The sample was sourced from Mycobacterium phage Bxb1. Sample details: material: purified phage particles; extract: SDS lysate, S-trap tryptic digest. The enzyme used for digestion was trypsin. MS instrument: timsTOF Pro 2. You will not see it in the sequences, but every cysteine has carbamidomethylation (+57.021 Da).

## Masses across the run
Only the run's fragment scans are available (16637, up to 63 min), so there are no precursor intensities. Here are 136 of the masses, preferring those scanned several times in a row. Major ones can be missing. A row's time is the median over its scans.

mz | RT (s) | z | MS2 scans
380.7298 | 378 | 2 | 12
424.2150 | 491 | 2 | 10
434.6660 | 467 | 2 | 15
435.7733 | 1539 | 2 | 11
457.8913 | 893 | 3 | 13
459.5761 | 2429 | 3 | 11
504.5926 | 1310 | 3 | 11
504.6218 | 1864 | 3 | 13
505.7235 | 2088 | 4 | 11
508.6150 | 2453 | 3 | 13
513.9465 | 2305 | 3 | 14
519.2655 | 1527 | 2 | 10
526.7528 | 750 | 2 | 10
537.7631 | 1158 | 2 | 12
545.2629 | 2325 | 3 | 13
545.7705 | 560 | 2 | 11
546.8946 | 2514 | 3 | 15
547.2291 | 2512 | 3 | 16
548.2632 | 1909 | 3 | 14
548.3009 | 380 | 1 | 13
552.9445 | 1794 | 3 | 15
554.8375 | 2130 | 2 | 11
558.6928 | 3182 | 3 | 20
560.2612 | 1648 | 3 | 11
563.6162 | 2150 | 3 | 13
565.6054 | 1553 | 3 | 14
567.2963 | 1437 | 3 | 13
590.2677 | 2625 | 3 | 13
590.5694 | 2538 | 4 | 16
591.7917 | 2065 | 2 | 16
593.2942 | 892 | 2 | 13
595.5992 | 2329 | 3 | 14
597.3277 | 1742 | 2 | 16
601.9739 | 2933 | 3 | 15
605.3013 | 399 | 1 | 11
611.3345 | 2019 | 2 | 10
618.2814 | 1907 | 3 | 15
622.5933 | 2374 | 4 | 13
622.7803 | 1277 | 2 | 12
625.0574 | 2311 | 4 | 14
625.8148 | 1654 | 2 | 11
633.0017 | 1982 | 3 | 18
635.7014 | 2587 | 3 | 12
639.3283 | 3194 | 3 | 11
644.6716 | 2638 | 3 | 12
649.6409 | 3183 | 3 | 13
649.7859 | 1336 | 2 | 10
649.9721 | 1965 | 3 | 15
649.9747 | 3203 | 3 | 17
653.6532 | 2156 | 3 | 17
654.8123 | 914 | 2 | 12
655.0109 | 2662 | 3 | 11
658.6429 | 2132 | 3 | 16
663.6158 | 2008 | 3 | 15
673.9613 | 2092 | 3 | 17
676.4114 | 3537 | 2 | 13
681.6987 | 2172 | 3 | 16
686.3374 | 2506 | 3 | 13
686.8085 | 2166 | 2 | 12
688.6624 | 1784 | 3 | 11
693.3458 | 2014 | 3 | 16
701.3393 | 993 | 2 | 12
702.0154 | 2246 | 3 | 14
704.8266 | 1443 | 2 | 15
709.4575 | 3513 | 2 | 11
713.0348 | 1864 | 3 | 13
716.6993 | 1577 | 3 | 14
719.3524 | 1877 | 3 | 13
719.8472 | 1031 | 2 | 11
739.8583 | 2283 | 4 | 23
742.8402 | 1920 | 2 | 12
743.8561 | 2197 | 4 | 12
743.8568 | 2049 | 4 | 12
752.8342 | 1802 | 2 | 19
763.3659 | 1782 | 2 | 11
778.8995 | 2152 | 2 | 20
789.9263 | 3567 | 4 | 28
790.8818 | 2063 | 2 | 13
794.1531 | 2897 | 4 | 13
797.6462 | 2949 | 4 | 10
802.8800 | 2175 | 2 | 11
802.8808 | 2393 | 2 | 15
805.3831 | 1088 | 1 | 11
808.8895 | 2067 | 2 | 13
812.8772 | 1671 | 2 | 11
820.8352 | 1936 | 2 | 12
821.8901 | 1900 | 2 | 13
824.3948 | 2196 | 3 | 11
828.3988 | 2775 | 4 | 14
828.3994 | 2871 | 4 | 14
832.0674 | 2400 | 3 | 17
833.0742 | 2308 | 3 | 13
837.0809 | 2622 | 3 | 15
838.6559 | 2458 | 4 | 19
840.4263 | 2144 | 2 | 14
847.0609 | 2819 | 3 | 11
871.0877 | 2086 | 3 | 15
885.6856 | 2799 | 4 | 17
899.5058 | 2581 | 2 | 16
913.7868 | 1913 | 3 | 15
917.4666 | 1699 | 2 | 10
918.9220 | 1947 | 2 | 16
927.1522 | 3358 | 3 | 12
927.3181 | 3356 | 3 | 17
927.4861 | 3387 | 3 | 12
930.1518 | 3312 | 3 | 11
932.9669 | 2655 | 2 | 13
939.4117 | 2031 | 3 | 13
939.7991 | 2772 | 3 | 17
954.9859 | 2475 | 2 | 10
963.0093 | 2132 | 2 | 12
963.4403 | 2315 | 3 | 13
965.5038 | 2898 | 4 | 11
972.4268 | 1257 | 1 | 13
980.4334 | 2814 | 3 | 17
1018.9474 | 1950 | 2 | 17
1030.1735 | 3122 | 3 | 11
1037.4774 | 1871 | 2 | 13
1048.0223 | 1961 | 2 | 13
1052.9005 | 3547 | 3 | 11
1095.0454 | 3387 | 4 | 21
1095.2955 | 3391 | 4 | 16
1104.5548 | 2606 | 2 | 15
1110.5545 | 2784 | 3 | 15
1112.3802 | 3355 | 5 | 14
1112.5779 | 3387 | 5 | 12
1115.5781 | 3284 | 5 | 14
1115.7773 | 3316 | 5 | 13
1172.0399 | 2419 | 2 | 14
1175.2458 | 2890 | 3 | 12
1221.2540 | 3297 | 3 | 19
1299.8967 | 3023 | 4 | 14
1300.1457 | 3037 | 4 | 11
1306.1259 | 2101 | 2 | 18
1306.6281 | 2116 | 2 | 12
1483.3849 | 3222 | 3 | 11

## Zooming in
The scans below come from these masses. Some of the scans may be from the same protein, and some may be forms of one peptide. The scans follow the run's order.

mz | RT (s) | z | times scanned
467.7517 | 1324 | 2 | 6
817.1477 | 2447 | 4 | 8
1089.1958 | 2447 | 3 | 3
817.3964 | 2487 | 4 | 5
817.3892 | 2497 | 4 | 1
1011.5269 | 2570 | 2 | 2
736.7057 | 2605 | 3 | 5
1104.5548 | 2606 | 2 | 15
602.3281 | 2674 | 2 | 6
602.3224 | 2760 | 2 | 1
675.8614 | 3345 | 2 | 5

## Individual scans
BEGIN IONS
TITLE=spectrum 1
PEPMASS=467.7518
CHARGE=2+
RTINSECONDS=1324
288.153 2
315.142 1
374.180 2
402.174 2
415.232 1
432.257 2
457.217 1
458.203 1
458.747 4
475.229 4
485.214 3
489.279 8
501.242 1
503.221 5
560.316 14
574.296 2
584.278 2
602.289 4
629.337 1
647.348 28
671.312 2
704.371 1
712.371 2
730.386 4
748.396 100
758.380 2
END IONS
Fragment matches:
ion	m/z
y3 +WVK	432.26
y4 +G	489.28
y5 +A	560.32
y6 +S	647.35
y7 +T	748.40
b3 +SVT	288.15
y3-NH3	415.23
y6-H2O	629.34
y7-H2O	730.39
b7-H2O	671.31
prec-H2O++	458.75
internal AGW	315.14
internal SAGW	402.17
Proposed peptide: SVTSAGWVK (confidence 0.99)
Source protein: Uncharacterized protein (31, Q9B090)

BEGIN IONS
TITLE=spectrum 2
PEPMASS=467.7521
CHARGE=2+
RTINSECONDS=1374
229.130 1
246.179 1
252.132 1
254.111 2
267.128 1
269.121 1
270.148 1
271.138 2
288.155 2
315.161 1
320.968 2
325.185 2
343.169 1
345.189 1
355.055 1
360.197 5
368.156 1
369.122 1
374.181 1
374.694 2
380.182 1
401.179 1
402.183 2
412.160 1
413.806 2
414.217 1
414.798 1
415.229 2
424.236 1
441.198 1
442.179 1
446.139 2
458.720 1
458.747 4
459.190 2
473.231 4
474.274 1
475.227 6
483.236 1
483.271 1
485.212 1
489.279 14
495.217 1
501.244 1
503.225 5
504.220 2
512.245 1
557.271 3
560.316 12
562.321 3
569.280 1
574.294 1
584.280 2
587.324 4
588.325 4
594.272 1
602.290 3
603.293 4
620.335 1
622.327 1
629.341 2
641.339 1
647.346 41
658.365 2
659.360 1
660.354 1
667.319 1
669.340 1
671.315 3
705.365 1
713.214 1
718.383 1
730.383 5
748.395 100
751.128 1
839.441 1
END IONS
Same precursor as scan 1. Recurring here: that scan's b3, y4, y5, y6 and y7.
Fragment matches:
ion	m/z
y2 +VK	246.18
y4 +GW	489.28
y5 +A	560.32
y6 +S	647.35
y7 +T	748.40
y8++ +V	424.24
b3 +SVT	288.16
y3-NH3	415.23
y6-H2O	629.34
y7-H2O	730.38
b7-H2O	671.32
prec-H2O++	458.75
Proposed peptide: SVTSAGWVK (confidence 0.99)
Source protein: Uncharacterized protein (31, Q9B090)

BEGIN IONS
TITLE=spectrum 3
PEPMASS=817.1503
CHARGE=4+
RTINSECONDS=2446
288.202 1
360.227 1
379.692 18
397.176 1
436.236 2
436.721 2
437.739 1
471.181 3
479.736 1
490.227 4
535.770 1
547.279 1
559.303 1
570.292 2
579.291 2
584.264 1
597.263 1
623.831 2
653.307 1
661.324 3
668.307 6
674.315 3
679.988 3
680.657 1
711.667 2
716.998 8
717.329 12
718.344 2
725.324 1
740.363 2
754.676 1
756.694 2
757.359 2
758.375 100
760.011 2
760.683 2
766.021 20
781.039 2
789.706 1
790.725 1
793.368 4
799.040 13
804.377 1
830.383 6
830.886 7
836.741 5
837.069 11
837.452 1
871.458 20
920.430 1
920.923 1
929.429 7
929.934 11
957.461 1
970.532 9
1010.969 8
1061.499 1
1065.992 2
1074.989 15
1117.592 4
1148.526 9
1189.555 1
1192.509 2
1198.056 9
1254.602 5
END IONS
Fragment matches:
ion	m/z
y2 +IR	288.20
y5 +GSD	547.28
y6 +N	661.32
y7 +P	758.38
y7++	379.69
y8 +I	871.46
y8++	436.24
y9 +V	970.53
y10 +F	1117.59
y10++	559.30
b4	397.18
b10	957.46
b11++ +L	535.77
b12++ +S	579.29
b16++	830.38
b18++ +PT	929.43
b19++ +Y	1010.97
b19+++	674.32
b20++ +Q	1074.99
b20+++	717.00
b21++ +F	1148.53
b21+++	766.02
b22++ +V	1198.06
b22+++	799.04
b23++ +I	1254.60
b23+++	836.74
y7-H2O	740.36
b8-H2O	725.32
b12-H2O++	570.29
b18-H2O++	920.43
b20-H2O++	1065.99
b22-NH3++	1189.56
internal FVI	360.23
internal PNGSD	471.18
internal PTYQ	490.23
internal PNGSDI	584.26
b20+++ M+1	717.33
b16++ M+1	830.89
b23+++ M+1	837.07
b18++ M+1	929.93
Proposed peptide: HTGTASTSTLLSYHDSPTYQFVIPNGSDIR (confidence 0.90)
Source protein: Uncharacterized protein (31, Q9B090)

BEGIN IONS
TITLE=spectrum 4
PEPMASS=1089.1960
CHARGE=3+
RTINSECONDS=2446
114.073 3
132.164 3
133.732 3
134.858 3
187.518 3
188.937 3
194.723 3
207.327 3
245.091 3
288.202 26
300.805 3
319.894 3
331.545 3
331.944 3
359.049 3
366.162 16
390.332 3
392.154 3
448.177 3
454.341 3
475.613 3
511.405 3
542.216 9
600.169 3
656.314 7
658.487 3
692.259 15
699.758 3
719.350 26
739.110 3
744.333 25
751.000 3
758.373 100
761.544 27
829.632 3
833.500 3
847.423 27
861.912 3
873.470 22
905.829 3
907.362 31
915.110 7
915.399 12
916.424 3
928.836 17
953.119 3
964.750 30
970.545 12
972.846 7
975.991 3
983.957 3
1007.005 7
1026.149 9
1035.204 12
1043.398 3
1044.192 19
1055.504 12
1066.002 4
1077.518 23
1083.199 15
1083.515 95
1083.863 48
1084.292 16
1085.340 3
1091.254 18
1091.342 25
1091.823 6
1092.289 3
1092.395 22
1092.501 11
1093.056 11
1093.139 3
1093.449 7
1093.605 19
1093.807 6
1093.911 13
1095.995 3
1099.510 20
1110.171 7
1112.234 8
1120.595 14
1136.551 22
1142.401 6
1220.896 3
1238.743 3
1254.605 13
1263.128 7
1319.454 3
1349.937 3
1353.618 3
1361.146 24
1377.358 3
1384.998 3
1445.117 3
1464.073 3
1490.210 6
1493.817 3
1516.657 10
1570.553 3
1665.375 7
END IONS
Same neutral mass as scan 3, at another charge and at about the same time. The peaks in common include that scan's b23++, y2, y7 and y9.
Fragment matches:
ion	m/z
y2 +IR	288.20
y7	758.37
y9 +VI	970.55
y15++	847.42
b23++	1254.61
b20-H2O++	1066.00
prec-H2O+++	1083.20
prec-NH3+++	1083.52
Proposed peptide: HTGTASTSTLLSYHDSPTYQFVIPNGSDIR (confidence 0.60); alternatively something unlisted (confidence 0.40)
Source protein: Uncharacterized protein (31, Q9B090), if the peptide is right

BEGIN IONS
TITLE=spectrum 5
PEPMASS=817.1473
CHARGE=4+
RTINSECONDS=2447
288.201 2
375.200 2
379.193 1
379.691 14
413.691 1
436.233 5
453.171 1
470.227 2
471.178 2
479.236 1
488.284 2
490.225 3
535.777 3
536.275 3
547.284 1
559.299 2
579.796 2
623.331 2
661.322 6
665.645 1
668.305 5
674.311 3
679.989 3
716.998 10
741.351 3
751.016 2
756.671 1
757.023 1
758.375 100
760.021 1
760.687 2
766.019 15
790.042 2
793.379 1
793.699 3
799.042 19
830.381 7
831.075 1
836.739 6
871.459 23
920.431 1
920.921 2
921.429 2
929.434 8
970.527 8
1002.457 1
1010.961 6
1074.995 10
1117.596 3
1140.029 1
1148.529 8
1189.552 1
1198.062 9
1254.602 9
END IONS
Same precursor as scan 3 and at about the same time. Shared peaks include scan 3's y6, y7, y7++, y8, y8++, y9, y10 and y10++.
Fragment matches:
ion	m/z
y2 +IR	288.20
y5 +GSD	547.28
y6 +N	661.32
y7 +P	758.38
y7++	379.69
y8 +I	871.46
y8++	436.23
y9 +V	970.53
y10 +F	1117.60
y10++	559.30
y11++ +Q	623.33
b10++	479.24
b11++ +L	535.78
b16++	830.38
b18++ +PT	929.43
b19++ +Y	1010.96
b19+++	674.31
b20++ +Q	1075.00
b20+++	717.00
b21++ +F	1148.53
b21+++	766.02
b22++ +V	1198.06
b22+++	799.04
b23++ +I	1254.60
b23+++	836.74
y7-NH3	741.35
b9-H2O++	413.69
b10-H2O++	470.23
b18-H2O++	920.43
b22-NH3++	1189.55
internal QFV	375.20
internal PNGSD	471.18
internal QFVI	488.28
internal PTYQ	490.23
b11++ M+1	536.28
Proposed peptide: HTGTASTSTLLSYHDSPTYQFVIPNGSDIR (confidence 0.90)
Source protein: Uncharacterized protein (31, Q9B090)

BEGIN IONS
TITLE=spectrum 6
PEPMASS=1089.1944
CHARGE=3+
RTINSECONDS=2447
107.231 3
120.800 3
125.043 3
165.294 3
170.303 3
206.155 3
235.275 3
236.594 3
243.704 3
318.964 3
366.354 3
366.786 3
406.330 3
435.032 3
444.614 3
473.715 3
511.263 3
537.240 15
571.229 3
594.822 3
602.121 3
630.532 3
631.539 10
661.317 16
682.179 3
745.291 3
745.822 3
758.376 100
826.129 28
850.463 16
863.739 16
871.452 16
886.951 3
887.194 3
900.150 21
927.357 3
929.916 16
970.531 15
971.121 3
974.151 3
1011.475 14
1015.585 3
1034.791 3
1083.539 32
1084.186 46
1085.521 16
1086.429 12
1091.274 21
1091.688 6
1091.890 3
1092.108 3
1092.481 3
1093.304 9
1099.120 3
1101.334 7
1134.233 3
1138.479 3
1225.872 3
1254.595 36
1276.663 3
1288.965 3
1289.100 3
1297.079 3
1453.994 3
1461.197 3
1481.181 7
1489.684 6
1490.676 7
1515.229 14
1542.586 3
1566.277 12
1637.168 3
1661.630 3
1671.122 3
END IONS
Same neutral mass as scan 5, at another charge and at about the same time. Recurring here: scan 5's b23++, y6, y7, y8 and y9.
Fragment matches:
ion	m/z
y6	661.32
y7 +P	758.38
y8 +I	871.45
y9 +V	970.53
b23++	1254.60
b28++	1489.68
b6-H2O	537.24
b28-NH3++	1481.18
prec-NH3+++	1083.54
Proposed peptide: HTGTASTSTLLSYHDSPTYQFVIPNGSDIR (confidence 0.60); alternatively something unlisted (confidence 0.40)
Source protein: Uncharacterized protein (31, Q9B090), if the peptide is right

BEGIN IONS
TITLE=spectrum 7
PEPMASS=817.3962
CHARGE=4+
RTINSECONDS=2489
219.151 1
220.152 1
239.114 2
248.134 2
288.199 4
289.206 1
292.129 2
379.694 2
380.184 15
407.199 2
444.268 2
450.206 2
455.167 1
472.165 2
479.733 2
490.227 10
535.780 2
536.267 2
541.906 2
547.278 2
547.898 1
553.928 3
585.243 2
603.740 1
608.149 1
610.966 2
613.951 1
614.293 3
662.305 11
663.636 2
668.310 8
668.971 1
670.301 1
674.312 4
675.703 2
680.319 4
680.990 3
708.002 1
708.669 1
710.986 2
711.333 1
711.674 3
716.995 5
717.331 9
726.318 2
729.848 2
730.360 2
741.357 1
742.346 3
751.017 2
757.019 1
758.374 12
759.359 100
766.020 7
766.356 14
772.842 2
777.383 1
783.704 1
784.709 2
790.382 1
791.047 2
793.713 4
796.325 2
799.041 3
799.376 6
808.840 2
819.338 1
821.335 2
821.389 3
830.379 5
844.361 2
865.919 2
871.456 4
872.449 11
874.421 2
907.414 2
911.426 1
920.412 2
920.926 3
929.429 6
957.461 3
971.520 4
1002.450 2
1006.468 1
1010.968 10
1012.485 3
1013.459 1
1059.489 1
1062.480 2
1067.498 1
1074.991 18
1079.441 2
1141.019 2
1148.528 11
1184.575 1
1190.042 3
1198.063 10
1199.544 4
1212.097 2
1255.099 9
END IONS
Against scan 3, the neutral mass is about 0.98 Da heavier. The peaks in common include that scan's b20++, b20+++, b21++, b21+++, b22++, b22+++, y2 and y5. Moved by the same mass, divided by the ion's charge: scan 3's y6 to 662.31, y7 to 759.36, y7++ to 380.18, y8 to 872.45, y9 to 971.52.
Fragment matches:
ion	m/z
y2 +IR	288.20
y5 +GSD	547.28
y6 +N[Deamidated]	662.31
y7 +P	759.36
y7++	380.18
y8 +I	872.45
y9 +V	971.52
y21++	1212.10
b2 +HT	239.11
b10	957.46
b11++ +L	535.78
b16++	830.38
b16+++	553.93
b18++ +PT	929.43
b19++ +Y	1010.97
b19+++	674.31
b20++ +Q	1074.99
b20+++	717.00
b21++ +F	1148.53
b21+++	766.02
b22++ +V	1198.06
b22+++	799.04
y7-H2O	741.36
y7-NH3	742.35
b5-H2O	450.21
b16-H2O++	821.39
b18-H2O++	920.41
internal YQ	292.13
internal PN[Deamidated]GSD	472.17
internal PTYQ	490.23
b20+++ M+1	717.33
b21+++ M+1	766.36
b22+++ M+1	799.38
Proposed peptide: HTGTASTSTLLSYHDSPTYQFVIPN[Deamidated]GSDIR (confidence 0.90)
Source protein: Uncharacterized protein (31, Q9B090)

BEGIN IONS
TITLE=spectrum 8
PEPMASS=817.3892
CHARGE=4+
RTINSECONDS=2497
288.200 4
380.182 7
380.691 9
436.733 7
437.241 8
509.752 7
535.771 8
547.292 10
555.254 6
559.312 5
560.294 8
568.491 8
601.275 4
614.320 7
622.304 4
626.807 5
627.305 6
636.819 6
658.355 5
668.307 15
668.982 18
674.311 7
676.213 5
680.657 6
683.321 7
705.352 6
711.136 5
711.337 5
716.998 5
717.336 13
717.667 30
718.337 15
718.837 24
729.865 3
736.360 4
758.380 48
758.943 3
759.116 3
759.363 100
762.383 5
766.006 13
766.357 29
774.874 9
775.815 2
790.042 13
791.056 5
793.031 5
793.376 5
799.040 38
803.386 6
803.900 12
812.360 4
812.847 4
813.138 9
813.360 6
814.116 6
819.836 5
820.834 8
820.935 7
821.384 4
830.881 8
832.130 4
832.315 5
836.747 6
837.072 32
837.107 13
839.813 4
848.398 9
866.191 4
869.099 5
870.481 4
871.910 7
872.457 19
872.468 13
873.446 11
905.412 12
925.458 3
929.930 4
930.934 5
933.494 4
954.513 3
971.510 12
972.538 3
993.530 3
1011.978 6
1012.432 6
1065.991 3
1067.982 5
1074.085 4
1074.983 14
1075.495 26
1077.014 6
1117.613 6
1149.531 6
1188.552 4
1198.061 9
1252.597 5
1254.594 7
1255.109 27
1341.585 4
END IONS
Fragment matches:
ion	m/z
y2 +IR	288.20
y5 +GSD	547.29
y7 +PN[Deamidated]	759.36
y7++	380.18
y8 +I	872.46
y8++	436.73
y9 +V	971.51
y12++ +YQF	705.35
b6	555.25
b11++	535.77
b19+++	674.31
b20++ +Q	1074.98
b20+++	717.00
b22++ +FV	1198.06
b22+++	799.04
b23++ +I	1254.59
b23+++	836.75
b24+++ +P	869.10
b16-H2O++	821.38
b20-H2O++	1065.99
prec-NH3++++	813.14
internal PTYQFV	736.36
Proposed peptide: HTGTASTSTLLSYHDSPTYQFVIPN[Deamidated]GSDIR (confidence 0.45); alternatively something unlisted (confidence 0.55)
Source protein: Uncharacterized protein (31, Q9B090), if the peptide is right

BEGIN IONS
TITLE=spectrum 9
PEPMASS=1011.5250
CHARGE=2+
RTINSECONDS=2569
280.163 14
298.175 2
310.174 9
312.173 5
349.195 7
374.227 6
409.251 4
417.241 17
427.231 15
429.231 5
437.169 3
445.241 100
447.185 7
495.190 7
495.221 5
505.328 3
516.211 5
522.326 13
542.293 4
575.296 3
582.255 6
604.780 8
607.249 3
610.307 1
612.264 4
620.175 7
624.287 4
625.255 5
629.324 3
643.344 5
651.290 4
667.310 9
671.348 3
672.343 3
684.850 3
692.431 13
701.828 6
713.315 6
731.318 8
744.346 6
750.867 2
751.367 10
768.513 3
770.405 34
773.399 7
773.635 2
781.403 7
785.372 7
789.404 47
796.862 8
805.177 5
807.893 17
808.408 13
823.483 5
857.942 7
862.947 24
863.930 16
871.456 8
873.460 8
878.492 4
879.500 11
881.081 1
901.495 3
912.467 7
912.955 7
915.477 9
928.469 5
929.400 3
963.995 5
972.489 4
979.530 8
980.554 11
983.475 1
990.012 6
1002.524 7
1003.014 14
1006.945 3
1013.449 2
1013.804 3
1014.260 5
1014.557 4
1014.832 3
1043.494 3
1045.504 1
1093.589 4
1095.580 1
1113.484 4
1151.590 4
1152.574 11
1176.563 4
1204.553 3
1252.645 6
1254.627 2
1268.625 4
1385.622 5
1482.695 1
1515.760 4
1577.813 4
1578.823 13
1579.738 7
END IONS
Fragment matches:
ion	m/z
y2 +YK	310.17
y3 +V	409.25
y4 +I	522.33
y6 +AV	692.43
y8 +GE	878.49
y9 +T	979.53
y11 +GD	1151.59
y12 +T	1252.65
y15 +PEV	1577.81
y15++	789.40
y16++ +F	862.95
y17++ +V	912.47
b3 +PTV	298.18
b4 +F	445.24
b5 +P	542.29
b6 +E	671.35
b7 +V	770.41
b8 +T	871.46
b9 +G	928.47
b10 +D	1043.49
b3-H2O	280.16
b4-H2O	427.23
b15-H2O	1482.70
a6	643.34
prec-H2O++	1002.52
prec-NH3++	1003.01
Proposed peptide: PTVFPEVTGDTGEAVIVYK (confidence 0.99)
Source protein: Uncharacterized protein (31, Q9B090)

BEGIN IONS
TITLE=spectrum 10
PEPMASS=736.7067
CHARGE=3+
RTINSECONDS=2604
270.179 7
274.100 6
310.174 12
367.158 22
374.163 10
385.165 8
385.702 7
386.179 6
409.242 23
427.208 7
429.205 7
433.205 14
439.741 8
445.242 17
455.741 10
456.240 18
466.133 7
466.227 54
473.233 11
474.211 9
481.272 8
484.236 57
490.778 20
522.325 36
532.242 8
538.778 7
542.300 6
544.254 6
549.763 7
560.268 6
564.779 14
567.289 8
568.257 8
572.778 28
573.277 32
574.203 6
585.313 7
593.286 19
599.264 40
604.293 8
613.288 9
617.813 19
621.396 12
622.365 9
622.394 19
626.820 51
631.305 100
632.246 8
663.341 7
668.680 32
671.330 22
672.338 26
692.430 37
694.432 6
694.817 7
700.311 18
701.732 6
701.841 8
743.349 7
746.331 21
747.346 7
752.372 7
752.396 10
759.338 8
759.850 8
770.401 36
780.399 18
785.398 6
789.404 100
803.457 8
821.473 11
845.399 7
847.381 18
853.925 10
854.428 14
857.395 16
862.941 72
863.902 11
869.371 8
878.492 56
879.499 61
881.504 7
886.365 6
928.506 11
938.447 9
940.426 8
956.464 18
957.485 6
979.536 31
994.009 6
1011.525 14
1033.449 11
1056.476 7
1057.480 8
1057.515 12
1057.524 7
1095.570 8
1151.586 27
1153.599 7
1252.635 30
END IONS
Compared with scan 9, this peptide measures about 186.06 Da heavier. Shared peaks include that scan's y4, y6, y8, y9, y11, y12, y15++ and y16++. Shifted by that mass: scan 9's b3 to 484.24 (b5 here), b4 to 631.31 (b6 here), b6 to 857.40 (b8 here), b7 to 956.46 (b9 here), b8 to 1057.52 (b10 here).
Fragment matches:
ion	m/z
y2 +YK	310.17
y3 +V	409.24
y4 +I	522.33
y5 +V	621.40
y6 +A	692.43
y7 +E	821.47
y8 +G	878.49
y9 +T	979.54
y11 +GD	1151.59
y12 +T	1252.64
y12++	626.82
y15++ +PEV	789.40
y16++ +F	862.94
y19++ +PTV	1011.53
b4	385.17
b5 +V	484.24
b6 +F	631.31
b8 +PE	857.40
b9 +V	956.46
b10 +T	1057.52
y7-H2O	803.46
y9-H2O++	481.27
y10-H2O++	538.78
y11-H2O++	567.29
y12-H2O++	617.81
y15-H2O++	780.40
y16-H2O++	853.93
y16-NH3++	854.43
b4-H2O	367.16
b5-H2O	466.23
b6-H2O	613.29
b9-H2O	938.45
a5	456.24
internal TGD	274.10
internal PTVF	445.24
internal VFPE	473.23
internal PEVTGD	599.26
y8 M+1	879.50
Proposed peptide: ADPTVFPEVTGDTGEAVIVYK (confidence 0.99)
Source protein: Uncharacterized protein (31, Q9B090)

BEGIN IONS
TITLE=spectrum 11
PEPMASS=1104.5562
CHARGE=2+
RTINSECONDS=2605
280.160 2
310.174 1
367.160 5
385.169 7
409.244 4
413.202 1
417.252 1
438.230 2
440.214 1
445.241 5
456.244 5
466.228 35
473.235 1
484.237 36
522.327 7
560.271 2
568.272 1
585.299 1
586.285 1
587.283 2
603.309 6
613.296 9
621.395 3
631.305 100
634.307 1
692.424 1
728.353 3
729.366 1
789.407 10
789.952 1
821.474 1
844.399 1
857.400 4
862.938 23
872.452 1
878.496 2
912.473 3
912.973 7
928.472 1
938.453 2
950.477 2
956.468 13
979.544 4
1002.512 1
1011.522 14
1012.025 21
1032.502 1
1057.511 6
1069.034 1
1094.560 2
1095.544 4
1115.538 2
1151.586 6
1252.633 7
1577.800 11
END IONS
The same neutral mass as scan 10, in a different charge state and at about the same time. Shared peaks include that scan's y7, y8, y9, y11, y12, y15++, y16++ and y19++.
Fragment matches:
ion	m/z
y2 +YK	310.17
y3 +V	409.24
y4 +I	522.33
y5 +V	621.40
y6 +A	692.42
y7 +E	821.47
y8 +G	878.50
y9 +T	979.54
y10 +D	1094.56
y11 +G	1151.59
y12 +T	1252.63
y15 +PEV	1577.80
y15++	789.41
y16++ +F	862.94
y17++ +V	912.47
y19++ +PT	1011.52
y20++ +D	1069.03
b4	385.17
b5 +V	484.24
b6 +F	631.31
b7 +P	728.35
b8 +E	857.40
b9 +V	956.47
b10 +T	1057.51
y19-H2O++	1002.51
b4-H2O	367.16
b5-H2O	466.23
b6-H2O	613.30
b9-H2O	938.45
a5	456.24
a6	603.31
a9	928.47
prec-H2O++	1095.54
internal DPTV	413.20
internal PTVF	445.24
internal VFPE	473.24
y19++ M+1	1012.03
Proposed peptide: ADPTVFPEVTGDTGEAVIVYK (confidence 0.99)
Source protein: Uncharacterized protein (31, Q9B090)

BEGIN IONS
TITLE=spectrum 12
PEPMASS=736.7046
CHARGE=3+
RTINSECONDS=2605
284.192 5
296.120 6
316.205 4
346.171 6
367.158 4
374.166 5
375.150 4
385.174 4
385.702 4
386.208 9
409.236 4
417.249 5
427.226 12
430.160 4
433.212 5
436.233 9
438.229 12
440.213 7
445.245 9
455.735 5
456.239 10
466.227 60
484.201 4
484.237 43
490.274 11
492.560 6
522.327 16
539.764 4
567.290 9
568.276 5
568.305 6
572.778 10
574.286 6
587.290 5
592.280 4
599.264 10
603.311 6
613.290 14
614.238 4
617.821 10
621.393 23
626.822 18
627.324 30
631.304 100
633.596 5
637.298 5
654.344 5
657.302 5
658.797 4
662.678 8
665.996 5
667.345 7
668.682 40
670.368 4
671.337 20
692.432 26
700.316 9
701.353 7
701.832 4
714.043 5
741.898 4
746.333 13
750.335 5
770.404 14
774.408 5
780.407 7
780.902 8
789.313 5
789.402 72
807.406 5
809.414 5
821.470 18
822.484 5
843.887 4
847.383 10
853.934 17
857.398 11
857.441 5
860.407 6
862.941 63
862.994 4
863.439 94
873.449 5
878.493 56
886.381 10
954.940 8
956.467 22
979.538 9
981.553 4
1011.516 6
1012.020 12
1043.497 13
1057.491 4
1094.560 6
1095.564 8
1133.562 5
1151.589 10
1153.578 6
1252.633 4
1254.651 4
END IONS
Same neutral mass as scan 11, at another charge and at about the same time. The peaks in common include scan 11's y8, y9, y10, y11, y12, y15++, y16++ and y19++.
Fragment matches:
ion	m/z
y4	522.33
y5 +V	621.39
y6 +A	692.43
y7 +E	821.47
y8 +G	878.49
y9 +T	979.54
y9++	490.27
y10 +D	1094.56
y11 +G	1151.59
y12 +T	1252.63
y12++	626.82
y15++ +PEV	789.40
y16++ +F	862.94
y19++ +PTV	1011.52
b4	385.17
b5 +V	484.24
b6 +F	631.30
b8 +PE	857.40
b9 +V	956.47
y11-H2O++	567.29
y12-H2O++	617.82
y13-H2O++	667.35
y16-H2O++	853.93
b4-H2O	367.16
b5-H2O	466.23
b6-H2O	613.29
a5	456.24
a6	603.31
internal FPE	374.17
internal TGDT	375.15
internal PTVF	445.25
internal PEVTGD	599.26
internal PTVFPE	671.34
y16++ M+1	863.44
y19++ M+1	1012.02
Proposed peptide: ADPTVFPEVTGDTGEAVIVYK (confidence 0.99)
Source protein: Uncharacterized protein (31, Q9B090)

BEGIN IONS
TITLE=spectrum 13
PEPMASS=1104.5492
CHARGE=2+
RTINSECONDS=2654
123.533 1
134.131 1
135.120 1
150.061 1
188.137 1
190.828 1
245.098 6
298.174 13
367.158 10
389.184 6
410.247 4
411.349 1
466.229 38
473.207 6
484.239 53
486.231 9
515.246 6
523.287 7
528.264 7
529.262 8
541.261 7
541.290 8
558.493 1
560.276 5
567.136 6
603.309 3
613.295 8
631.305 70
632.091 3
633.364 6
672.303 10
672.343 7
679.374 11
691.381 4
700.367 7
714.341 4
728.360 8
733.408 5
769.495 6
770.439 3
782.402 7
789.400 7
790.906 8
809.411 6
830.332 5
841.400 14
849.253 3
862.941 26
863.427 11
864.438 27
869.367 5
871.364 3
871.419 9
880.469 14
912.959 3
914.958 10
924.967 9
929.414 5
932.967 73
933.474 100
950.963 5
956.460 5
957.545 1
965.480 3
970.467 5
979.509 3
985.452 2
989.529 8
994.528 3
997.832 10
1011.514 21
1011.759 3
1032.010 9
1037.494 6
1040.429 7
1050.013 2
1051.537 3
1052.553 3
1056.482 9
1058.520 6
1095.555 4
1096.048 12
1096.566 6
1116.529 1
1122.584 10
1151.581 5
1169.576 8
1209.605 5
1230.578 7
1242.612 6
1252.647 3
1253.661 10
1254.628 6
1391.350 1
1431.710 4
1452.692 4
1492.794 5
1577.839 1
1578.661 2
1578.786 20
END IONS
Same neutral mass as scan 12, in a different charge state. The peaks in common include that scan's b5, b6, b9, y11, y12, y15++, y16++ and y19++.
Fragment matches:
ion	m/z
y11	1151.58
y12 +T	1252.65
y15++ +PEV	789.40
y16++ +F	862.94
y19++ +PTV	1011.51
b5	484.24
b6 +F	631.31
b7 +P	728.36
b9 +EV	956.46
b4-H2O	367.16
b5-H2O	466.23
b6-H2O	613.30
a6	603.31
a7	700.37
prec-H2O++	1095.56
prec-NH3++	1096.05
internal PTV	298.17
Proposed peptide: ADPTVFPEVTGDTGEAVIVYK (confidence 0.90)
Source protein: Uncharacterized protein (31, Q9B090)

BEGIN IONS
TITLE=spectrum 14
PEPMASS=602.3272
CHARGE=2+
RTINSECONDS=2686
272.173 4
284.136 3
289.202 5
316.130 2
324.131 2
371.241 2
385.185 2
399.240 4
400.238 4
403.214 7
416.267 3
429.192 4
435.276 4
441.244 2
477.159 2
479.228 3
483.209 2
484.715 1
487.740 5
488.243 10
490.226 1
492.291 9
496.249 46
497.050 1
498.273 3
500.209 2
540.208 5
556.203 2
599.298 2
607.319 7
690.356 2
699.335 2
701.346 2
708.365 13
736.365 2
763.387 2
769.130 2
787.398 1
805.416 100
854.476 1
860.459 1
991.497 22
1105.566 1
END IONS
Fragment matches:
ion	m/z
y3 +FIR	435.28
y4 +G	492.29
y5 +D	607.32
y6 +T	708.37
y7 +P	805.42
y7++	403.21
y8 +W	991.50
y8++	496.25
b3 +VIW	399.24
y6-H2O	690.36
y7-H2O	787.40
y8-NH3++	487.74
a3	371.24
internal WP	284.14
internal WPT	385.19
internal IWPT	498.27
internal WPTD	500.21
Proposed peptide: VIWPTDGFIR (confidence 0.99)
Source protein: Uncharacterized protein (31, Q9B090)

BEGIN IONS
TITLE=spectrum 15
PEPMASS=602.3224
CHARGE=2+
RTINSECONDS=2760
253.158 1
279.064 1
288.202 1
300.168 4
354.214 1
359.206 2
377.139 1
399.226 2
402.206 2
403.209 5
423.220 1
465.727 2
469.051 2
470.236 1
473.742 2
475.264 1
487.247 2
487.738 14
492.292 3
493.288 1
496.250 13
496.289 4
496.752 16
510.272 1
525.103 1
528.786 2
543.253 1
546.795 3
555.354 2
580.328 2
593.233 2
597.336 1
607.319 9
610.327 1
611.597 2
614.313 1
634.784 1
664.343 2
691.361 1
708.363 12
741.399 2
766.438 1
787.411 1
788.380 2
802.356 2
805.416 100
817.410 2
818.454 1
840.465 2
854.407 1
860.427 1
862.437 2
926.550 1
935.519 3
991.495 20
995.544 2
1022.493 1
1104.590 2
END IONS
Same precursor as scan 14. Recurring here: scan 14's y4, y5, y6, y7, y7++, y8 and y8++.
Fragment matches:
ion	m/z
y2 +IR	288.20
y4 +GF	492.29
y5 +D	607.32
y6 +T	708.36
y7 +P	805.42
y7++	403.21
y8 +W	991.50
y8++	496.25
y9 +I	1104.59
b4	496.29
b5 +T	597.34
y4-NH3	475.26
y7-H2O	787.41
y7-NH3	788.38
y8-H2O++	487.25
y8-NH3++	487.74
internal IW	300.17
Proposed peptide: VIWPTDGFIR (confidence 0.90)
Source protein: Uncharacterized protein (31, Q9B090)

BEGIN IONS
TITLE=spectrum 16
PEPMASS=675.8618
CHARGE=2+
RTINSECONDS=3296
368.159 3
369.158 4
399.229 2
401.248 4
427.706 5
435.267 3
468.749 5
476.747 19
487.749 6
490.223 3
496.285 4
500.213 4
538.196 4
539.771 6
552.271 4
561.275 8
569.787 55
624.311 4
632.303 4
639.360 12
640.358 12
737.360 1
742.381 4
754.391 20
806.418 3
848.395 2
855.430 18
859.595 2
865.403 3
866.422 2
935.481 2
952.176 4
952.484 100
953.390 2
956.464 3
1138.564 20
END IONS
Relative to scan 14, this peptide measures about 147.07 Da heavier. Moved by the same mass, divided by the ion's charge: that scan's y4 to 639.36 (y5 here), y5 to 754.39 (y6 here), y6 to 855.43 (y7 here), y7 to 952.48 (y8 here), y7++ to 476.75 (y8++ here).
Fragment matches:
ion	m/z
y3 +IRF	435.27
y5 +GF	639.36
y6 +D	754.39
y7 +T	855.43
y8 +P	952.48
y8++	476.75
y9 +W	1138.56
y9++	569.79
b4	496.29
y6-NH3	737.36
y9-NH3++	561.28
internal WPTD	500.21
Proposed peptide: VIWPTDGFIRF (confidence 0.99)
Source protein: Uncharacterized protein (31, Q9B090)

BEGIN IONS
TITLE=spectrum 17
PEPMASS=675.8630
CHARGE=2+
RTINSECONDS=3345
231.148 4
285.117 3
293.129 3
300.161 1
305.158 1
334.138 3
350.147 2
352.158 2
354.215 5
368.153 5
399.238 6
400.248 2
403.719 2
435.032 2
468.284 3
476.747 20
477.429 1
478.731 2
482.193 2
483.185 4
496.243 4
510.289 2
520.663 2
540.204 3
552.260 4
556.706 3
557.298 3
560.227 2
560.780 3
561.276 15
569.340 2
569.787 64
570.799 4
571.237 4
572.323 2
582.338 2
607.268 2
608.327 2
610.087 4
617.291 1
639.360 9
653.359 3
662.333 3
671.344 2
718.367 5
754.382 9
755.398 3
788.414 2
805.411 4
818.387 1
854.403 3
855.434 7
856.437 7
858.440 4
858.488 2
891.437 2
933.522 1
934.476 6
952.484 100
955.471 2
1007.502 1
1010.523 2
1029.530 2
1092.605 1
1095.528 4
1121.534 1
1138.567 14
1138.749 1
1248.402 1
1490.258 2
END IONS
The same precursor as scan 16. Shared peaks include scan 16's y5, y6, y7, y8, y8++, y9 and y9++.
Fragment matches:
ion	m/z
y4	582.34
y5 +G	639.36
y6 +D	754.38
y7 +T	855.43
y8 +P	952.48
y8++	476.75
y9 +W	1138.57
y9++	569.79
b3 +VIW	399.24
b9	1029.53
y2-NH3	305.16
y8-H2O	934.48
y9-NH3	1121.53
y9-H2O++	560.78
y9-NH3++	561.28
y7 M+1	856.44
Proposed peptide: VIWPTDGFIRF (confidence 0.99)
Source protein: Uncharacterized protein (31, Q9B090)

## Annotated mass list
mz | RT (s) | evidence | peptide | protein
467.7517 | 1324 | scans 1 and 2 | SVTSAGWVK | Uncharacterized protein (Q9B090)
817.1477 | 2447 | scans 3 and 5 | HTGTASTSTLLSYHDSPTYQFVIPNGSDIR | Uncharacterized protein (Q9B090)
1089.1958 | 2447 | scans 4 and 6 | HTGTASTSTLLSYHDSPTYQFVIPNGSDIR (uncertain) | Uncharacterized protein (Q9B090), if the peptide is right
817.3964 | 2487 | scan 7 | HTGTASTSTLLSYHDSPTYQFVIPN[Deamidated]GSDIR | Uncharacterized protein (Q9B090)
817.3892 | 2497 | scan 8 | HTGTASTSTLLSYHDSPTYQFVIPN[Deamidated]GSDIR (only a guess) | Uncharacterized protein (Q9B090), if the peptide is right
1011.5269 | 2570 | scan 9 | PTVFPEVTGDTGEAVIVYK | Uncharacterized protein (Q9B090)
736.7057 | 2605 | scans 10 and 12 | ADPTVFPEVTGDTGEAVIVYK | Uncharacterized protein (Q9B090)
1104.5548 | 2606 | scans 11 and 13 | ADPTVFPEVTGDTGEAVIVYK | Uncharacterized protein (Q9B090)
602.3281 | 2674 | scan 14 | VIWPTDGFIR | Uncharacterized protein (Q9B090)
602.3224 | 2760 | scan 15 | VIWPTDGFIR | Uncharacterized protein (Q9B090)
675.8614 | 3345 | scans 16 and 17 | VIWPTDGFIRF | Uncharacterized protein (Q9B090)

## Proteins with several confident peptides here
- Scans 1, 2, 3, 5, 7, 9, 10, 11, 12, 13, 14, 15, 16 and 17: 6 peptides of Uncharacterized protein (31, Q9B090). These scans cover residues 36-106 of its 106 residues. Scans 4, 6 and 8 may belong here too.